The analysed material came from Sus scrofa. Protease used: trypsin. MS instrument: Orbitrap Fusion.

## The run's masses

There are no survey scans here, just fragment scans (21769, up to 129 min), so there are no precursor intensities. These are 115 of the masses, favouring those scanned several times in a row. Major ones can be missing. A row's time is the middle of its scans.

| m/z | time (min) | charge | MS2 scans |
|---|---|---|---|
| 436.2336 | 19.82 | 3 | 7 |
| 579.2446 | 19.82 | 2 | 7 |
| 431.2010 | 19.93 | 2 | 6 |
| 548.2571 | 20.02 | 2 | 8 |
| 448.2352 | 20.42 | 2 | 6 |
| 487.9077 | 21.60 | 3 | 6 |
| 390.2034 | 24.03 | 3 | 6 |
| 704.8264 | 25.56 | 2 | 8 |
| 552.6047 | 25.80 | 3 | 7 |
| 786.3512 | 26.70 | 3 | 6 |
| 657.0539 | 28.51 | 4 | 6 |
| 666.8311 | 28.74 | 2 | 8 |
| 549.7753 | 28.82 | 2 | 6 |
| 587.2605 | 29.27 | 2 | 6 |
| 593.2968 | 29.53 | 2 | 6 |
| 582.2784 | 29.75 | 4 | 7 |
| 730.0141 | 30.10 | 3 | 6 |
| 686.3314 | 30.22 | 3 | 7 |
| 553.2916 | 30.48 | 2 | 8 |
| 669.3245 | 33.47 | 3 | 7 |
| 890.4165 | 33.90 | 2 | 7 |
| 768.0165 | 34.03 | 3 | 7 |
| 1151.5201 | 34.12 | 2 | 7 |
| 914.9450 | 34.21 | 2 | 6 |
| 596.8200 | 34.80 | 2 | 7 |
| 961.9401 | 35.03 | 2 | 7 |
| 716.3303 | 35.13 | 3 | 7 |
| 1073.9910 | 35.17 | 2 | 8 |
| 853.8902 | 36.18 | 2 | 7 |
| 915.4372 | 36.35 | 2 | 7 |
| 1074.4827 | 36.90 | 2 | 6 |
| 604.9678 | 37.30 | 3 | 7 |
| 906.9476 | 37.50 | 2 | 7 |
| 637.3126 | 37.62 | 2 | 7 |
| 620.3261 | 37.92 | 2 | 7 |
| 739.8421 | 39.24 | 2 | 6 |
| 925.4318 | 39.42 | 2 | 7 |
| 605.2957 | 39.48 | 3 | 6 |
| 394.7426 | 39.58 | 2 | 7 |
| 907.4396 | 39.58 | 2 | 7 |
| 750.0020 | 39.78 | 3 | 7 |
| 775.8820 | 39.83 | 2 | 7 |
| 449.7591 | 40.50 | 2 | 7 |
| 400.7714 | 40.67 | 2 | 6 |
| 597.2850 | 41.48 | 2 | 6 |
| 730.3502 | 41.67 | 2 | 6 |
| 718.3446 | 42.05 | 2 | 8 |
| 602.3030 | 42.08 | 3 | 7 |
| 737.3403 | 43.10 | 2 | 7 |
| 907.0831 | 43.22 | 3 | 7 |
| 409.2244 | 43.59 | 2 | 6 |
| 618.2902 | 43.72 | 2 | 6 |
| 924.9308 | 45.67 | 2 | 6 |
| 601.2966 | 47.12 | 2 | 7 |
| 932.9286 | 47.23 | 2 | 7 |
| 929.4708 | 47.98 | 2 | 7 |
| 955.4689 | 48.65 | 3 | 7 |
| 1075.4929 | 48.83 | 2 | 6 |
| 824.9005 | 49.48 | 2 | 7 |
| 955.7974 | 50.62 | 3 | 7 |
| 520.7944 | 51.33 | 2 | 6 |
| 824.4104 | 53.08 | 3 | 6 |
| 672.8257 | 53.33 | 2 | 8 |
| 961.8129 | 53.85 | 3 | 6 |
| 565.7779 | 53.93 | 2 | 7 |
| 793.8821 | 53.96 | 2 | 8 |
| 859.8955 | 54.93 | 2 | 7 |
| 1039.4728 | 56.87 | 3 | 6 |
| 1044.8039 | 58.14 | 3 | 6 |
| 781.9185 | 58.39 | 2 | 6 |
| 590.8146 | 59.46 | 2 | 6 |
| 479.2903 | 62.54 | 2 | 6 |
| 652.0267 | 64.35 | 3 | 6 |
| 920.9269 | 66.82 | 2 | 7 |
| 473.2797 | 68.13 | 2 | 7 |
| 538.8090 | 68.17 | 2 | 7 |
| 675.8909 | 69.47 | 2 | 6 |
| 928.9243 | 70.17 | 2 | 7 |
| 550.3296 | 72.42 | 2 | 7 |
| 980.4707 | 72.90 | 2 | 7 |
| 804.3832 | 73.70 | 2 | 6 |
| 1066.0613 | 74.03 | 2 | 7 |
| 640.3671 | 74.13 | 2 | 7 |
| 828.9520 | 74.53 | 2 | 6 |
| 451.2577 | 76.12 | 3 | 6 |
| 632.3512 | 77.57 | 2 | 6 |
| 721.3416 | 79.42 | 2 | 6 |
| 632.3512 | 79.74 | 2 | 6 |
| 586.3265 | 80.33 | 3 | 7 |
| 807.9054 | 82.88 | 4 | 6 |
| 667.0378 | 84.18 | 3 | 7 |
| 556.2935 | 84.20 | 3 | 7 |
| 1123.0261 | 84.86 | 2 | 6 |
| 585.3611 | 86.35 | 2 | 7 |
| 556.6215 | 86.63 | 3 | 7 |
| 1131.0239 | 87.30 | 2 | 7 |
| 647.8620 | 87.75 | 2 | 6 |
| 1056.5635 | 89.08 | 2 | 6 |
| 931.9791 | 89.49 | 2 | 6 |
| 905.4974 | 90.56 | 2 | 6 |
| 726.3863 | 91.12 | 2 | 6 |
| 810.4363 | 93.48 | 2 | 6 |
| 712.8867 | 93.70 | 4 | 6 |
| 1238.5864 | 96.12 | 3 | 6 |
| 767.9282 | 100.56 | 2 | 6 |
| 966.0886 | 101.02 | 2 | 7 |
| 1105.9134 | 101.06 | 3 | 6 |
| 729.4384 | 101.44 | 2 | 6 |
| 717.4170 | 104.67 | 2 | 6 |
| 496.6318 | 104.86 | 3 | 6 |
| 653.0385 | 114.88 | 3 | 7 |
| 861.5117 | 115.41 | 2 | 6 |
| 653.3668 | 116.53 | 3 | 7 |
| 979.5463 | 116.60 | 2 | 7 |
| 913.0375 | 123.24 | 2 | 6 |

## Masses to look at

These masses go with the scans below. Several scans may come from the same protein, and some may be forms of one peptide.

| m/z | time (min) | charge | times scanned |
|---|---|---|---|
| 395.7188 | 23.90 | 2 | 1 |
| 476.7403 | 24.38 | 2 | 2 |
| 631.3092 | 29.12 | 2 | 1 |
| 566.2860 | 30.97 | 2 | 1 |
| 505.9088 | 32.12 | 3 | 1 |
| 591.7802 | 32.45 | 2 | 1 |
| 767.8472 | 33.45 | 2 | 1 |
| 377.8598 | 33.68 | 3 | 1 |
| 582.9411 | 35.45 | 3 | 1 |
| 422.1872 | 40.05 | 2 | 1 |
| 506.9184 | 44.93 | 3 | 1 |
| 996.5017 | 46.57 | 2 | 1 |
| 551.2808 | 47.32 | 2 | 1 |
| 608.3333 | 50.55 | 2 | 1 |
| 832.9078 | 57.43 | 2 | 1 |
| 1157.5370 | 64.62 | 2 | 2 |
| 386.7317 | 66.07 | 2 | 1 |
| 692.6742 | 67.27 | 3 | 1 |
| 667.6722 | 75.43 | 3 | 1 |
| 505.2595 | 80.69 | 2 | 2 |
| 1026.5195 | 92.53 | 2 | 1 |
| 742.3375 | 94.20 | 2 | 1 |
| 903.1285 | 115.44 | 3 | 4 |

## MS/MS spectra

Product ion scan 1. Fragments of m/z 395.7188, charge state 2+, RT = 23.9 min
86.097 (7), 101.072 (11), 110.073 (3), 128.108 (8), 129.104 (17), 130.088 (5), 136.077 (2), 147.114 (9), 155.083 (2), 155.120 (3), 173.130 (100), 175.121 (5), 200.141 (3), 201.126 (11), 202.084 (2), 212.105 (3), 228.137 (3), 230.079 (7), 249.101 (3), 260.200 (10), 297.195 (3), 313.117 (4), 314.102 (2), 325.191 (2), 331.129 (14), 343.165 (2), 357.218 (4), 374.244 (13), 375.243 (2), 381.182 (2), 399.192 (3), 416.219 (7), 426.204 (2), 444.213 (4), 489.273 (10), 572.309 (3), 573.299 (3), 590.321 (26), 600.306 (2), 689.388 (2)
Assignments: 147.114 = y1 +K, 260.200 = y2 +L, 374.244 = y3 +N, 489.273 = y4 +N(deam), 590.321 = y5 +T, 689.388 = y6 +V, 201.126 = b2 +TV, 129.104 = y1-H2O, 130.088 = y1-NH3, 357.218 = y3-NH3, 572.309 = y5-H2O, 573.299 = y5-NH3, 399.192 = b4-H2O, 173.130 = a2, 200.141 = int NL-CO, 202.084 = int N(deam)N-CO, 228.137 = int NL, 230.079 = int N(deam)N, 313.117 = int TN(deam)N-H2O, 331.129 = int TN(deam)N, 343.165 = int N(deam)NL, 444.213 = int TN(deam)NL, 86.097 = Imm-L/I
Rank 1: TVTN(deam)NLK
Certainty: 0.98
Not ruled out: none
Source protein: Tropomyosin alpha-4 chain (TPM1, A0A4X1TY88)

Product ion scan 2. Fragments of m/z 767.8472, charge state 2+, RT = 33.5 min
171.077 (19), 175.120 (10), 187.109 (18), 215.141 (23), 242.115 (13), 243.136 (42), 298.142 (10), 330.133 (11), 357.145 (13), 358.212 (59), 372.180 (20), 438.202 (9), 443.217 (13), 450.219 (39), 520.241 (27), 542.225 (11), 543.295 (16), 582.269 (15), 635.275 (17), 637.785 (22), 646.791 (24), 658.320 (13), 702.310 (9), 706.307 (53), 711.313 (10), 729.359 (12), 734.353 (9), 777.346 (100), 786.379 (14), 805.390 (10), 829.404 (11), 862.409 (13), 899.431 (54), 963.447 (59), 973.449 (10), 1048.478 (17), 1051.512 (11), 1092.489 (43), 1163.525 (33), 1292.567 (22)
Assignments: 175.120 = y1 +R, 520.241 = y4 +ESE, 635.275 = y5 +D, 706.307 = y6 +A, 777.346 = y7 +A, 963.447 = y8 +K(cm), 1092.489 = y9 +E, 1163.525 = y10 +A, 582.269 = y10++, 1292.567 = y11 +E, 646.791 = y11++, 711.313 = y12++ +E, 243.136 = b2 +LE, 372.180 = b3 +E, 443.217 = b4 +A, 829.404 = b7 +EK(cm)A, 637.785 = y11-H2O++, 702.310 = y12-H2O++, 215.141 = a2, 330.133 = int EEA
Rank 1: LEEAEK(cm)AADESER
Certainty: 0.75
Not ruled out: none
Source protein: Tropomyosin alpha-4 chain (TPM1, A0A4X1TY88) (or a close relative), if the peptide is right

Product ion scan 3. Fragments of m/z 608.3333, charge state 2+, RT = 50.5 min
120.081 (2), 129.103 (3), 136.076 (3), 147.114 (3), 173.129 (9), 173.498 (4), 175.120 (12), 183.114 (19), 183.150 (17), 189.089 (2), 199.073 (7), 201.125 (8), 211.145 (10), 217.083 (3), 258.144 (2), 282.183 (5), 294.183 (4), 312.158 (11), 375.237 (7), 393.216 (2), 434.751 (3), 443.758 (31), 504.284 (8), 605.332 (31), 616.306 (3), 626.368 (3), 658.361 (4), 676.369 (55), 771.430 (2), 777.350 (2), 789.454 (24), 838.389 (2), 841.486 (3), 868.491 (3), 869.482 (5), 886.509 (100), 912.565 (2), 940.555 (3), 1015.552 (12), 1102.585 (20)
Assignments: 175.120 = y1 +R, 375.237 = y3 +TV, 504.284 = y4 +E, 605.332 = y5 +T, 676.369 = y6 +A, 789.454 = y7 +L, 886.509 = y8 +P, 443.758 = y8++, 1015.552 = y9 +E, 1102.585 = y10 +S, 201.125 = b2 +IS, 658.361 = y6-H2O, 868.491 = y8-H2O, 869.482 = y8-NH3, 434.751 = y8-H2O++, 183.114 = b2-H2O, 312.158 = b3-H2O, 173.129 = a2, 183.150 = int PL-CO, 189.089 = int SE-CO, 199.073 = int SE-H2O, 211.145 = int PL, 217.083 = int SE, 282.183 = int PLA
Rank 1: ISEPLATETVR
Certainty: 0.99
Not ruled out: none
Source protein: Alpha-2-macroglobulin (A2M, A0A8D1JCS4)

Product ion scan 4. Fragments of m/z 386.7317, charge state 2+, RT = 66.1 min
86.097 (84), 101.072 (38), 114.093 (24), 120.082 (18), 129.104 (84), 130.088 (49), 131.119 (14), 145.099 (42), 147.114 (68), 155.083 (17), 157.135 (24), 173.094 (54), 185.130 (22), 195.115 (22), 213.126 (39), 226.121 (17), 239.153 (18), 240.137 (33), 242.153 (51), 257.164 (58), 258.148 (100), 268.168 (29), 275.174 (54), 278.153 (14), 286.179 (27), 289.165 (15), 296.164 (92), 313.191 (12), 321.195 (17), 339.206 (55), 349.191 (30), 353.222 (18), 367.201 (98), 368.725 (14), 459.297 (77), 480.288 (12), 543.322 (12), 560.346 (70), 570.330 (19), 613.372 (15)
Assignments: 147.114 = y1 +K, 275.174 = y2 +Q, 459.297 = y4 +AL, 560.346 = y5 +T, 213.126 = b2 +(fo)-LA, 129.104 = y1-H2O, 130.088 = y1-NH3, 257.164 = y2-H2O, 258.148 = y2-NH3, 543.322 = y5-NH3, 613.372 = y6-H2O, 195.115 = b2-H2O, 296.164 = b3-H2O, 367.201 = b4-H2O, 480.288 = b5-H2O, 114.093 = a1, 185.130 = a2, 286.179 = a3, 145.099 = int AT-CO, 155.083 = int AT-H2O, 173.094 = int AT, 242.153 = int LQ, 313.191 = int ALQ, 86.097 = Imm-L/I, 101.072 = Imm-Q
Rank 1: (fo)-LATALQK
Certainty: 0.90
Not ruled out: none
Source protein: Tropomyosin alpha-4 chain (TPM1, A0A4X1TY88) (or a close relative)

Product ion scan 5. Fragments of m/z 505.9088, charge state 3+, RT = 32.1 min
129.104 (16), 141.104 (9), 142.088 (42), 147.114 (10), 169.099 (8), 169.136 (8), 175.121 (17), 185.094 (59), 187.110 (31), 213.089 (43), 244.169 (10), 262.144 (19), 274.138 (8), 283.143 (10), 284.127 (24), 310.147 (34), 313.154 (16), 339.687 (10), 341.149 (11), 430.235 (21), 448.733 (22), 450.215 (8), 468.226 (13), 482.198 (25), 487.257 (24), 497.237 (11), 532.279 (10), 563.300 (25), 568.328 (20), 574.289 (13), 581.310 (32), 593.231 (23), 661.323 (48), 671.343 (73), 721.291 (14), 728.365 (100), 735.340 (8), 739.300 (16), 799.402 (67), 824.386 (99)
Assignments: 147.114 = y1 +K, 310.147 = y2 +M(diox), 213.089 = y3++ +D, 482.198 = y4 +G, 739.300 = y6 +EQ, 468.226 = b5, 581.310 = b6 +L, 339.687 = b7++ +P, 129.104 = y1-H2O, 593.231 = y5-NH3, 721.291 = y6-H2O, 450.215 = b5-H2O, 563.300 = b6-H2O
Rank 1: AGTHTLPVEQGDM(diox)K
Certainty: 0.90
Not ruled out: none
Source protein: Alpha-2-macroglobulin (A2M, A0A8D1JCS4)

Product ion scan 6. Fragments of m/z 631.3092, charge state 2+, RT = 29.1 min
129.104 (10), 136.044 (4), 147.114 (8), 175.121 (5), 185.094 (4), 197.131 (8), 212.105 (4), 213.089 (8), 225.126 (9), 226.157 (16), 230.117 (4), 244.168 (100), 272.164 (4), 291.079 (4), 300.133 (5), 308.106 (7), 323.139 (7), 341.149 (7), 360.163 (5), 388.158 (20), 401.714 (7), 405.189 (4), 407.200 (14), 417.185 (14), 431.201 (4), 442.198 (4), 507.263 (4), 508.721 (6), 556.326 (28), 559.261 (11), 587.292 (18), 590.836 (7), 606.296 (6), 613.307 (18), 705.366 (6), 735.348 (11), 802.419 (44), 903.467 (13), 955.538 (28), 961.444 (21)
Assignments: 147.114 = y1 +K, 244.168 = y2 +P, 606.296 = y5 +M(diox)AQ, 705.366 = y6 +V, 802.419 = y7 +P, 401.714 = y7++, 903.467 = y8 +T, 129.104 = y1-H2O, 226.157 = y2-H2O, 507.263 = y9-H2O++, 213.089 = b2-H2O, 341.149 = b3-H2O, 442.198 = b4-H2O, 197.131 = int PV, 212.105 = int TQ-H2O, 230.117 = int TQ, 360.163 = int PVM(diox), 431.201 = int PVM(diox)A, 559.261 = int PVM(diox)AQ
Rank 1: ETQTPVM(diox)AQPK
Certainty: 0.90
Not ruled out: none
Source protein: Cytoplasmic dynein 1 intermediate chain 2 (DYNC1I2, A0A8D1YZQ7)

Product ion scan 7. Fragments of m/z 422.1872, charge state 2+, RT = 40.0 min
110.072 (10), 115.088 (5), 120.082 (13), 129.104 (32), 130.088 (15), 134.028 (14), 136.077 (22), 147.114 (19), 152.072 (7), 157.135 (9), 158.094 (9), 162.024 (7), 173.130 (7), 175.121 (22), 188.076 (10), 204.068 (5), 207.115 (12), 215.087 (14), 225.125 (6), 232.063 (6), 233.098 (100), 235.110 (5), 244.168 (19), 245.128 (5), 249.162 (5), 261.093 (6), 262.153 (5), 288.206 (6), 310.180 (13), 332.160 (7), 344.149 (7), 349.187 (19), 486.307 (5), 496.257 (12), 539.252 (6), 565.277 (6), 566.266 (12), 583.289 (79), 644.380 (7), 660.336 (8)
Assignments: 175.121 = y1 +R, 262.153 = y2 +S, 349.187 = y3 +S, 496.257 = y4 +F, 583.289 = y5 +S, 261.093 = b2 +C(cm)V, 158.094 = y1-NH3, 245.128 = y2-NH3, 332.160 = y3-NH3, 565.277 = y5-H2O, 566.266 = y5-NH3, 134.028 = a1, 233.098 = a2, 207.115 = int SF-CO, 235.110 = int SF, 120.082 = Imm-F
Rank 1: C(cm)VSFSSR
Certainty: 0.99
Not ruled out: none
Source protein: C-type lectin domain-containing protein (LOC110259262, A0A286ZIU8)

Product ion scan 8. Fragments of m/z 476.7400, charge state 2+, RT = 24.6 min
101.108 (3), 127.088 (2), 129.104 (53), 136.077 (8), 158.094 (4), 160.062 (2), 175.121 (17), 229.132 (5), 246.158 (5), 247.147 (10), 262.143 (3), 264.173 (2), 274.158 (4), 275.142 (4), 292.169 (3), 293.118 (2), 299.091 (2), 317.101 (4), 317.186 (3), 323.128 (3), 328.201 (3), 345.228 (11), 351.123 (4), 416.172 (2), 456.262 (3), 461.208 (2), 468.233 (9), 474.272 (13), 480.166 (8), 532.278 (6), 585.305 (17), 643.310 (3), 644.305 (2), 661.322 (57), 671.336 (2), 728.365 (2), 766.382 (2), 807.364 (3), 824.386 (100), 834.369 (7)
Assignments: no assignments
Rank 1: none found

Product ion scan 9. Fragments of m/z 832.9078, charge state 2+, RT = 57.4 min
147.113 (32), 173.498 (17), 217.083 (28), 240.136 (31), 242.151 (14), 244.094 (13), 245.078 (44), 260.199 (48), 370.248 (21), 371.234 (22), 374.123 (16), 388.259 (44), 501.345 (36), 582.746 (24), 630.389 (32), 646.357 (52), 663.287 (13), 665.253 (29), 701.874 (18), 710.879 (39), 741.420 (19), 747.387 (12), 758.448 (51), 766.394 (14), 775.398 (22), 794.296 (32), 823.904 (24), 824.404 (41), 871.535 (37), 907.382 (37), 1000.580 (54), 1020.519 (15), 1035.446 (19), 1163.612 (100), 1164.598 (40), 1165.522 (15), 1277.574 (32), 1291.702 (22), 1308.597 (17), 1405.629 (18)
Assignments: 147.113 = y1 +K, 260.199 = y2 +L, 388.259 = y3 +Q, 501.345 = y4 +I, 630.389 = y5 +E, 758.448 = y6 +Q, 871.535 = y7 +L, 1000.580 = y8 +E, 1163.612 = y9 +M(diox), 1291.702 = y10 +K, 646.357 = y10++, 710.879 = y11++ +E, 775.398 = y12++ +E, 245.078 = b2 +DE, 374.123 = b3 +E, 665.253 = b5 +KM(diox), 794.296 = b6 +E, 907.382 = b7 +L, 1035.446 = b8 +Q, 582.746 = b9++ +E, 1277.574 = b10 +I, 1405.629 = b11 +Q, 370.248 = y3-H2O, 371.234 = y3-NH3, 741.420 = y6-NH3, 701.874 = y11-H2O++, 766.394 = y12-H2O++, 217.083 = a2, 823.904 = prec-H2O++, 824.404 = prec-NH3++, 242.151 = int LQ
Rank 1: DEEKM(diox)ELQEIQLK
Certainty: 0.45
Not ruled out: DEEKM(diox)EIQEIQLK 0.45
I/L variants: identical fragment masses.
Source protein: Tropomyosin alpha-4 chain (TPM1, A0A4X1TY88) (or a close relative)

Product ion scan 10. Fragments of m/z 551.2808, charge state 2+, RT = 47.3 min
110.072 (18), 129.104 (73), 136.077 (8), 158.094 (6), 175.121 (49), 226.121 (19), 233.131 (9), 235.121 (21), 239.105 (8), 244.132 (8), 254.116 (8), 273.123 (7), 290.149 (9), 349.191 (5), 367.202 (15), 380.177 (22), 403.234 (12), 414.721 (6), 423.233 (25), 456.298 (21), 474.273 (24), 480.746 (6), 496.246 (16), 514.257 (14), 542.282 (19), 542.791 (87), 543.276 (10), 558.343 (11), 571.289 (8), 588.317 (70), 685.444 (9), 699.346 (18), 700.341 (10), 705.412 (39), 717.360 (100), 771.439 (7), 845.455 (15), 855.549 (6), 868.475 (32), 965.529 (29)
Assignments: 175.121 = y1 +R, 290.149 = y2 +D, 403.234 = y3 +L, 474.273 = y4 +A, 588.317 = y5 +N, 717.360 = y6 +E, 845.455 = y7 +K, 423.233 = y7++, 480.746 = y8++ +D, 514.257 = b4, 158.094 = y1-NH3, 273.123 = y2-NH3, 571.289 = y5-NH3, 699.346 = y6-H2O, 700.341 = y6-NH3, 414.721 = y7-NH3++, 239.105 = b2-H2O, 367.202 = b3-H2O, 496.246 = b4-H2O, 542.282 = prec-H2O++, 244.132 = int DK
Rank 1: (fo)-LDKENALDR
Certainty: 0.45
Not ruled out: (fo)-LDKENAIDR 0.45
I/L variants: identical fragment masses.
Source protein: Tropomyosin alpha-4 chain (TPM1, A0A4X1TY88) (or a close relative)

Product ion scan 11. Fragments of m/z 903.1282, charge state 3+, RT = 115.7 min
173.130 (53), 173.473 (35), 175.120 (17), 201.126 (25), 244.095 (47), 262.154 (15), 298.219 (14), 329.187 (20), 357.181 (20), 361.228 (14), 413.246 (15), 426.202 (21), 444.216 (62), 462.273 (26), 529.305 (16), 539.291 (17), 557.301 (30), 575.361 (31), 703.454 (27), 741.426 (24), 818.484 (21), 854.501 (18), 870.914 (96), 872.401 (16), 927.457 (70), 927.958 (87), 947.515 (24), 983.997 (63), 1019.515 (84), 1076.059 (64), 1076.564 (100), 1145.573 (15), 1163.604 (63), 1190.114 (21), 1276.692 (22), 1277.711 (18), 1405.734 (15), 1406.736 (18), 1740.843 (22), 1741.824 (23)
Assignments: 175.120 = y1 +R, 262.154 = y2 +S, 361.228 = y3 +V, 462.273 = y4 +T, 575.361 = y5 +L, 703.454 = y6 +K, 818.484 = y7 +D, 947.515 = y8 +E, 1076.564 = y9 +E, 1163.604 = y10 +S, 1276.692 = y11 +L, 1405.734 = y12 +E, 870.914 = y15++ +GM(diox)D, 927.457 = y16++ +L, 983.997 = y17++ +I, 1019.515 = y18++ +A, 1076.059 = y19++ +I, 1190.114 = y21++ +DI, 201.126 = b2 +SL, 329.187 = b3 +Q, 444.216 = b4 +D, 557.301 = b5 +I, 741.426 = b7 +IA, 854.501 = b8 +I, 426.202 = b4-H2O, 539.291 = b5-H2O, 173.130 = a2, 529.305 = a5, 244.095 = int QD, 298.219 = int IIA, 357.181 = int LQD, 413.246 = int DIIA, 927.958 = y16++ 13C, 1406.736 = y12 13C
Rank 1: SLQDIIAILGM(diox)DELSEEDKLTVSR
Certainty: 0.85
Not ruled out: none
Source protein: ATP synthase subunit beta (ATP5F1B, K7GLT8)

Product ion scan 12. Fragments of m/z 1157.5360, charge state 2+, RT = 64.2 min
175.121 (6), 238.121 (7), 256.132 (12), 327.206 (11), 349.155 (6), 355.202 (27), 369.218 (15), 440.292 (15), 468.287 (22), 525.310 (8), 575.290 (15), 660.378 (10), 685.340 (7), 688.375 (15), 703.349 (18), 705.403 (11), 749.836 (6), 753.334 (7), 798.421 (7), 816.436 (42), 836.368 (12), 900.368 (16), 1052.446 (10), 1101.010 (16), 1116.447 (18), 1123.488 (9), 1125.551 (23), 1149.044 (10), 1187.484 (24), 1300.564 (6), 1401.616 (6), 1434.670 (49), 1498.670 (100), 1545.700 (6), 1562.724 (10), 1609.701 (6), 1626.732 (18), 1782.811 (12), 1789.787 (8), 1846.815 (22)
Assignments: 175.121 = y1 +R, 753.334 = y6, 900.368 = y7 +M(ox), 1116.447 = y9 +TD, 1187.484 = y10 +A, 1300.564 = y11 +L, 1401.616 = y12 +T, 1498.670 = y13 +P, 749.836 = y13++, 1626.732 = y14 +Q, 1789.787 = y15 +Y, 1846.815 = y16 +G, 1101.010 = y20++, 369.218 = b4, 468.287 = b5 +V, 525.310 = b6 +G, 688.375 = b7 +Y, 816.436 = b8 +Q, 836.368 = y7-CH4SO, 1052.446 = y9-CH4SO, 1123.488 = y10-CH4SO, 1434.670 = y13-CH4SO, 1562.724 = y14-CH4SO, 1609.701 = y14-NH3, 1782.811 = y16-CH4SO, 798.421 = b8-H2O, 440.292 = a5, 660.378 = a7, 1125.551 = prec-CH4SO++, 1149.044 = prec-NH3++, 238.121 = int PSA-H2O, 256.132 = int PSA, 349.155 = int GYQ, 355.202 = int PSAV, 575.290 = int PSAVGY
Rank 1: IPSAVGYQPTLATDM(ox)GTM(diox)QER
Certainty: 0.85
Not ruled out: none
Source protein: ATP synthase subunit beta (ATP5F1B, K7GLT8)

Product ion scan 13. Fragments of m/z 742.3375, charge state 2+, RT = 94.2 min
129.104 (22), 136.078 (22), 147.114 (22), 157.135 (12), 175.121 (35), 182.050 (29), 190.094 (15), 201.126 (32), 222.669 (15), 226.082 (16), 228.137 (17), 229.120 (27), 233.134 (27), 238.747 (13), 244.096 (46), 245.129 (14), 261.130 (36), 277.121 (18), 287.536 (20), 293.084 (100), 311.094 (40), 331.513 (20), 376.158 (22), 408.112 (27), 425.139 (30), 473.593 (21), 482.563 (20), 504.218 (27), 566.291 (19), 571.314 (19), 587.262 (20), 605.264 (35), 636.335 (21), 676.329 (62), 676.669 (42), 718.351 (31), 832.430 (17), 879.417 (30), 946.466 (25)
Assignments: 182.050 = y1 +M(diox), 311.094 = y2 +E, 425.139 = y3 +N, 879.417 = y7, 261.130 = b2 +M(ox)L, 376.158 = b3 +D, 504.218 = b4 +Q, 605.264 = b5 +T, 718.351 = b6 +L, 946.466 = b8 +LD, 293.084 = y2-H2O, 408.112 = y3-NH3, 587.262 = b5-H2O, 233.134 = a2, 201.126 = int LD-CO, 228.137 = int LN, 229.120 = int LD, 244.096 = int DQ
Rank 1: M(ox)LDQTLLDLNEM(diox)
Certainty: 0.90
Not ruled out: none
Source protein: a variant or close relative of Tropomyosin alpha-4 chain (TPM1, A0A4X1TY88)

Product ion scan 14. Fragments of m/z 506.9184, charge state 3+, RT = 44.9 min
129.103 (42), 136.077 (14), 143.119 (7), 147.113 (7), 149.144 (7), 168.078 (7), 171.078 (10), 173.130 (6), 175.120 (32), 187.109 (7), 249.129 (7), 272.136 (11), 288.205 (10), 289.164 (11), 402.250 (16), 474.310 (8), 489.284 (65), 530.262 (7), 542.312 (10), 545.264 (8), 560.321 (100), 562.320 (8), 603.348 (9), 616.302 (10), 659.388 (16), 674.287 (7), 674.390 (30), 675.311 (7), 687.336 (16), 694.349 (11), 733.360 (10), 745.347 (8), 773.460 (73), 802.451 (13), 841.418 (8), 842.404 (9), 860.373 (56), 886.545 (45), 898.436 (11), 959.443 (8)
Assignments: 175.120 = y1 +R, 289.164 = y2 +N, 402.250 = y3 +L, 489.284 = y4 +S, 560.321 = y5 +A, 659.388 = y6 +V, 545.264 = b5, 745.347 = b7 +EA, 860.373 = b8 +D, 959.443 = b9 +V, 272.136 = y2-NH3, 542.312 = y5-H2O
Rank 1: K(cm)ATDAEADVASLNR
Certainty: 0.50
Not ruled out: none
Source protein: Tropomyosin alpha-4 chain (TPM1, A0A4X1TY88), if the peptide is right

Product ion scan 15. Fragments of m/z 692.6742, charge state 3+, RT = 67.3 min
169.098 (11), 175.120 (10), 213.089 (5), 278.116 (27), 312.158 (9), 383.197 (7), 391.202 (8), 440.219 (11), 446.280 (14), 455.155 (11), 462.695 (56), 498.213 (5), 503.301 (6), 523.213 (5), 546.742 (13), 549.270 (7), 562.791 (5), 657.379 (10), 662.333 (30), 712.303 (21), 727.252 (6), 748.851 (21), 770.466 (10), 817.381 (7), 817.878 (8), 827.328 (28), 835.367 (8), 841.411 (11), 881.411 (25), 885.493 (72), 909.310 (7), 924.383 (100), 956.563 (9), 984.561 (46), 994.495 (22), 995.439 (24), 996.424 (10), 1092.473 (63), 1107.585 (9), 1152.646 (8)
Assignments: 175.120 = y1 +R, 549.270 = y5, 712.303 = y6 +M(diox), 827.328 = y7 +D, 924.383 = y8 +P, 462.695 = y8++, 498.213 = y9++ +A, 1092.473 = y10 +P, 546.742 = y10++, 446.280 = b4, 503.301 = b5 +G, 657.379 = b7 +PG, 770.466 = b8 +I, 885.493 = b9 +D, 984.561 = b10 +V, 1152.646 = b12 +PA, 169.098 = b2-NH3, 956.563 = a10, 213.089 = int PD, 312.158 = int DVP, 383.197 = int PGID
Rank 1: KGFIGPGIDVPAPDM(diox)STGER
Certainty: 0.90
Not ruled out: none
Source protein: Glutamate dehydrogenase 1, mitochondrial (GLUD1, P42174)

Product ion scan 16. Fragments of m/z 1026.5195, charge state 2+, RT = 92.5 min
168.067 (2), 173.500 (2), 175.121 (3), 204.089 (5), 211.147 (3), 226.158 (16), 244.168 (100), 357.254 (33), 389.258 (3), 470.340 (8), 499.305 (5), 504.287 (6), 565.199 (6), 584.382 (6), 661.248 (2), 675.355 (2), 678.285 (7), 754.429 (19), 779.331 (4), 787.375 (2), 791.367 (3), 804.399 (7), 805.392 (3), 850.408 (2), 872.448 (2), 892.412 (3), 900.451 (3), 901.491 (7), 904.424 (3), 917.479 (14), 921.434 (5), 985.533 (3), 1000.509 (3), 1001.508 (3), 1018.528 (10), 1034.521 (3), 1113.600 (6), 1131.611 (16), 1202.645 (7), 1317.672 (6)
Assignments: 244.168 = y2 +PK, 357.254 = y3 +L, 470.340 = y4 +L, 584.382 = y5 +N, 850.408 = y7 +DC(triox), 921.434 = y8 +A, 1034.521 = y9 +L, 389.258 = b3 +KFL, 504.287 = b4 +D, 675.355 = b6 +GN, 804.399 = b7 +E, 917.479 = b8 +L, 1018.528 = b9 +T, 1131.611 = b10 +L, 1202.645 = b11 +A, 1317.672 = b12 +D, 226.158 = y2-H2O, 904.424 = y8-NH3, 787.375 = b7-NH3, 900.451 = b8-NH3, 1000.509 = b9-H2O, 1001.508 = b9-NH3, 1113.600 = b10-H2O, 211.147 = int LP
Rank 1: KFLDGNELTLADC(triox)NLLPK
Certainty: 0.90
Not ruled out: none
Source protein: Chloride intracellular channel protein (CLIC1, A0A8D2BPX7)

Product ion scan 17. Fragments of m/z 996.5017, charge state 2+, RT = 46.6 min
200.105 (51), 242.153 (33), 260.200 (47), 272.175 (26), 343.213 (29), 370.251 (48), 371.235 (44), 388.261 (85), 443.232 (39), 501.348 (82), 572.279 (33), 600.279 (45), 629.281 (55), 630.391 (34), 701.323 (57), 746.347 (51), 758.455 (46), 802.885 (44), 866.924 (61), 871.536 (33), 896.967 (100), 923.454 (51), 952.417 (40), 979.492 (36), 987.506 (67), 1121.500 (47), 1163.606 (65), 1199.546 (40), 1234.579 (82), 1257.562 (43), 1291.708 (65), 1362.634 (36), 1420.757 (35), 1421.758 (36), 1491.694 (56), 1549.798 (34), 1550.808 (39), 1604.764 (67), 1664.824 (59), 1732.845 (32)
Assignments: 260.200 = y2 +LK, 388.261 = y3 +Q, 501.348 = y4 +I, 630.391 = y5 +E, 758.455 = y6 +Q, 871.536 = y7 +I, 1163.606 = y9 +M(diox)E, 1291.708 = y10 +K, 1420.757 = y11 +E, 1549.798 = y12 +E, 1664.824 = y13 +D, 896.967 = y14++ +K, 200.105 = b2 +AQ, 443.232 = b4 +KD, 572.279 = b5 +E, 701.323 = b6 +E, 1121.500 = b9 +KM(diox)E, 1234.579 = b10 +I, 1362.634 = b11 +Q, 1491.694 = b12 +E, 746.347 = b12++, 1604.764 = b13 +I, 802.885 = b13++, 1732.845 = b14 +Q, 866.924 = b14++, 923.454 = b15++ +L, 370.251 = y3-H2O, 371.235 = y3-NH3, 987.506 = prec-H2O++, 242.153 = int IQ, 1421.758 = y11 13C, 1550.808 = y12 13C
Rank 1: AQKDEEKM(diox)EIQEIQLK
Certainty: 0.85
Not ruled out: none
Source protein: Tropomyosin alpha-4 chain (TPM1, A0A4X1TY88)

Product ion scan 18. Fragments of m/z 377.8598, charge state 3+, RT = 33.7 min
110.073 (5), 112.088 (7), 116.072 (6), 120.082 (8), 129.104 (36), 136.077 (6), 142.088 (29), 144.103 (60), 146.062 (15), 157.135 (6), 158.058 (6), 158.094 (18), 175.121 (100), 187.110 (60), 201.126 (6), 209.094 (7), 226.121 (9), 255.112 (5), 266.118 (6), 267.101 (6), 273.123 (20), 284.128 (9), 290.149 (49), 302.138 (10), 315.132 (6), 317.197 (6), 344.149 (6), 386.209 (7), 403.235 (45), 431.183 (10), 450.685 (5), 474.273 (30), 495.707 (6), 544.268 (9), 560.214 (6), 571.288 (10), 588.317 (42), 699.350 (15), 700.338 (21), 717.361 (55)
Assignments: 175.121 = y1 +R, 290.149 = y2 +D, 403.235 = y3 +L, 474.273 = y4 +A, 588.317 = y5 +N, 717.361 = y6 +E, 544.268 = b4, 158.094 = y1-NH3, 273.123 = y2-NH3, 386.209 = y3-NH3, 571.288 = y5-NH3, 699.350 = y6-H2O, 700.338 = y6-NH3, 201.126 = a2, 302.138 = int DK(cm), 315.132 = int ENA, 431.183 = int DK(cm)E, 112.088 = Imm-R-NH3
Rank 1: LDK(cm)ENALDR
Certainty: 0.35
Not ruled out: LDK(cm)ENAIDR 0.35
I/L variants: identical fragment masses.
Source protein: Tropomyosin alpha-4 chain (TPM1, A0A4X1TY88) (or a close relative), if the peptide is right

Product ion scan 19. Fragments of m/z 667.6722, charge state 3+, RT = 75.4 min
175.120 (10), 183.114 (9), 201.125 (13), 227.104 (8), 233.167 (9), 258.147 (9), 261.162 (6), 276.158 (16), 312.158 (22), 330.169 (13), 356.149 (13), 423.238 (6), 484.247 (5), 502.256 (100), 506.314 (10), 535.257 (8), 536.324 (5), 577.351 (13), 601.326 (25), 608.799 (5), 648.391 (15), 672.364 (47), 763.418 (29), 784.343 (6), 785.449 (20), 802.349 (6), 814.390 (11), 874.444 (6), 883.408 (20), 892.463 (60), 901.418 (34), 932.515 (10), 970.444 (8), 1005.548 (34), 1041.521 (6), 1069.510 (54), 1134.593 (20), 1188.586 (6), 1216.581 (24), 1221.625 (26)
Assignments: 276.158 = y2 +EK, 502.256 = y4 +PE, 601.326 = y5 +V, 672.364 = y6 +A, 785.449 = y7 +L, 932.515 = y8 +F, 423.238 = b4, 536.324 = b5 +L, 814.390 = b7 +M(diox)D, 901.418 = b8 +S, 1069.510 = b10 +PA, 535.257 = b10++, 1216.581 = b11 +F, 608.799 = b11++, 258.147 = y2-H2O, 484.247 = y4-H2O, 883.408 = b8-H2O, 1041.521 = a10, 1188.586 = a11, 227.104 = int PE, 233.167 = int FL-CO, 261.162 = int FL, 356.149 = int PEE
Rank 1: VSVHLM(diox)DSPAFLAVPEEK
Certainty: 0.90
Not ruled out: none
Source protein: Alpha-2-macroglobulin (A2M, A0A8D1JCS4)

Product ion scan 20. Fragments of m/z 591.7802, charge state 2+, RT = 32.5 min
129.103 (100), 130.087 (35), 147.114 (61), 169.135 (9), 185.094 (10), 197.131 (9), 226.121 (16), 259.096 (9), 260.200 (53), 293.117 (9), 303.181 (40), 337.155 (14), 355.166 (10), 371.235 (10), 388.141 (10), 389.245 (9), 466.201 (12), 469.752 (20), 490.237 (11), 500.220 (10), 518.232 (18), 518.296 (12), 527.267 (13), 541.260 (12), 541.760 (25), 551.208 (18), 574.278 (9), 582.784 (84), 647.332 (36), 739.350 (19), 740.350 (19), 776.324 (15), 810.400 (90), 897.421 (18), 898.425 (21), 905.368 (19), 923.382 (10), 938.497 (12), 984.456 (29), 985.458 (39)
Assignments: 147.114 = y1 +K, 260.200 = y2 +I, 389.245 = y3 +E, 518.296 = y4 +E, 647.332 = y5 +E, 810.400 = y6 +Y, 938.497 = y7 +K, 469.752 = y7++, 527.267 = y8++ +D, 923.382 = b7, 129.103 = y1-H2O, 130.087 = y1-NH3, 371.235 = y3-H2O, 355.166 = b3-H2O, 518.232 = b4-H2O, 776.324 = b6-H2O, 905.368 = b7-H2O, 582.784 = prec-H2O++, 259.096 = int EE, 293.117 = int YE, 388.141 = int EEE, 551.208 = int YEEE
Rank 1: EDKYEEEIK
Certainty: 0.99
Not ruled out: none
Source protein: Tropomyosin alpha-4 chain (TPM1, A0A4X1TY88) (or a close relative)

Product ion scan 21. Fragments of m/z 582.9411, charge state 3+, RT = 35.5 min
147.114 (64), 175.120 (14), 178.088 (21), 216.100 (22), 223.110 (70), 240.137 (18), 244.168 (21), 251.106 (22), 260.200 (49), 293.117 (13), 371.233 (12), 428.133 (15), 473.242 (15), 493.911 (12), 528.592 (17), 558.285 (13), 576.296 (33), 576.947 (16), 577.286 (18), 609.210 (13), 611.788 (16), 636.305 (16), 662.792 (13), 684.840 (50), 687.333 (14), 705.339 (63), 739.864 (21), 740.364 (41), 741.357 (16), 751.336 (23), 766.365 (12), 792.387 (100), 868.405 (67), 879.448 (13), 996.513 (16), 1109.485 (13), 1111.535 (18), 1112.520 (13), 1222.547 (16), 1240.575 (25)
Assignments: no assignments
Rank 1: unknown

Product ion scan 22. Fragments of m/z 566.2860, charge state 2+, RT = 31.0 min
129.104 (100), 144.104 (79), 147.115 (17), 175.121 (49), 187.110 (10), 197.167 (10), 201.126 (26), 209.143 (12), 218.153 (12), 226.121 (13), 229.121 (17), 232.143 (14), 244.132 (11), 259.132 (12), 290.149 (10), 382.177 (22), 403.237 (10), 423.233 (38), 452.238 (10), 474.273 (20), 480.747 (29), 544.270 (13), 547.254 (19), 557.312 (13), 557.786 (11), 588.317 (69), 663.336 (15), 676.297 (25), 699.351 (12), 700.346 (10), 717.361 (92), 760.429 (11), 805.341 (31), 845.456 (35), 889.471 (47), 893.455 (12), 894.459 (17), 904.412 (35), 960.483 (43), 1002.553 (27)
Assignments: no assignments
Rank 1: no confident match

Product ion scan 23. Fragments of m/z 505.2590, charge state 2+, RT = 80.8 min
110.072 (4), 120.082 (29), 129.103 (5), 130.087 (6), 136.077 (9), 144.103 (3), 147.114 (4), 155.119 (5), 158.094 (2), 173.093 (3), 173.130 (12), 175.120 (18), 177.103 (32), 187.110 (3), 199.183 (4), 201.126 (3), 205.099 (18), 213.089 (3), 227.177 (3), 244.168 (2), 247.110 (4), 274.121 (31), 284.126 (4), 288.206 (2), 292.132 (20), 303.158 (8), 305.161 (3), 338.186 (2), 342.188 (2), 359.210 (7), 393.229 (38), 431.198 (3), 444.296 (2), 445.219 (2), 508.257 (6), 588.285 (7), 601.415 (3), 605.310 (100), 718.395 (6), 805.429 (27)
Assignments: 175.120 = y1 +R, 393.229 = y3 +AF, 508.257 = y4 +D, 605.310 = y5 +P, 303.158 = y5++, 718.395 = y6 +I, 805.429 = y7 +S, 205.099 = b2 +GF, 292.132 = b3 +S, 158.094 = y1-NH3, 305.161 = y2-NH3, 588.285 = y5-NH3, 274.121 = b3-H2O, 177.103 = a2, 173.130 = int SI-CO, 201.126 = int SI, 213.089 = int PD, 284.126 = int PDA, 431.198 = int PDAF, 120.082 = Imm-F
Rank 1: GFSIPDAFR
Certainty: 0.99
Not ruled out: none
Source protein: Chloride intracellular channel protein (CLIC1, A0A8D2BPX7)

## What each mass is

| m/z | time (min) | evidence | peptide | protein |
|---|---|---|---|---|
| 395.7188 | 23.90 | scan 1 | TVTN(deam)NLK | TPM1 |
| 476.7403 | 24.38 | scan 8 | unassigned | - |
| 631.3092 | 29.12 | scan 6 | ETQTPVM(diox)AQPK | DYNC1I2 |
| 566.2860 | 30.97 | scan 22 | unassigned | - |
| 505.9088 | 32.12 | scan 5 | AGTHTLPVEQGDM(diox)K | A2M |
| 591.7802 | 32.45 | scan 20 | EDKYEEEIK | TPM1 (or a close relative) |
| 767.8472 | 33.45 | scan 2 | LEEAEK(cm)AADESER (uncertain) | TPM1 (or a close relative), if the peptide is right |
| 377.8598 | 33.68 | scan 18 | LDK(cm)ENALDR (only a guess) | TPM1 (or a close relative), if the peptide is right |
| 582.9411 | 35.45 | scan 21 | unassigned | - |
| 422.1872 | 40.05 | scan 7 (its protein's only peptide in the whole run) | C(cm)VSFSSR | C-type lectin domain-containing protein (A0A286ZIU8) (rests on one peptide) |
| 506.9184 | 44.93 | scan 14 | K(cm)ATDAEADVASLNR (only a guess) | TPM1, if the peptide is right |
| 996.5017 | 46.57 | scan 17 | AQKDEEKM(diox)EIQEIQLK | TPM1 |
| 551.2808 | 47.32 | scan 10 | (fo)-LDKENALDR (I or L uncertain) | TPM1 (or a close relative) |
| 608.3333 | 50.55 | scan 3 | ISEPLATETVR | A2M |
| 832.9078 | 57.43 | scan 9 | DEEKM(diox)ELQEIQLK (I or L uncertain) | TPM1 (or a close relative) |
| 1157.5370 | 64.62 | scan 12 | IPSAVGYQPTLATDM(ox)GTM(diox)QER | ATP5F1B |
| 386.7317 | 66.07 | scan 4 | (fo)-LATALQK | TPM1 (or a close relative) |
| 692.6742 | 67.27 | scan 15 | KGFIGPGIDVPAPDM(diox)STGER | GLUD1 |
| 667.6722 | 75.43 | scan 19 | VSVHLM(diox)DSPAFLAVPEEK | A2M |
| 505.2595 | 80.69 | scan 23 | GFSIPDAFR | CLIC1 |
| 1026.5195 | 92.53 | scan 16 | KFLDGNELTLADC(triox)NLLPK | CLIC1 |
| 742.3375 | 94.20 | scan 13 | M(ox)LDQTLLDLNEM(diox) | a variant or close relative of TPM1 |
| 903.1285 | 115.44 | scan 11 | SLQDIIAILGM(diox)DELSEEDKLTVSR | ATP5F1B |

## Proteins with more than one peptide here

- Scans 1, 4, 9, 10, 13, 17 and 20: 7 peptides of Tropomyosin alpha-4 chain (TPM1, A0A4X1TY88) or of its close relatives. Scans 2, 14 and 18 may belong here too.
- Scans 3, 5 and 19: 3 peptides of Alpha-2-macroglobulin (A2M, A0A8D1JCS4). These scans cover residues 556-569, 775-785 and 877-894 of its 1526 residues.
- Scans 11 and 12: 2 peptides of ATP synthase subunit beta (ATP5F1B, K7GLT8). These scans cover residues 367-387 and 475-498 of its 570 residues.
- Scans 16 and 23: 2 peptides of Chloride intracellular channel protein (CLIC1, A0A8D2BPX7). These scans cover residues 166-183 and 196-204 of its 241 residues.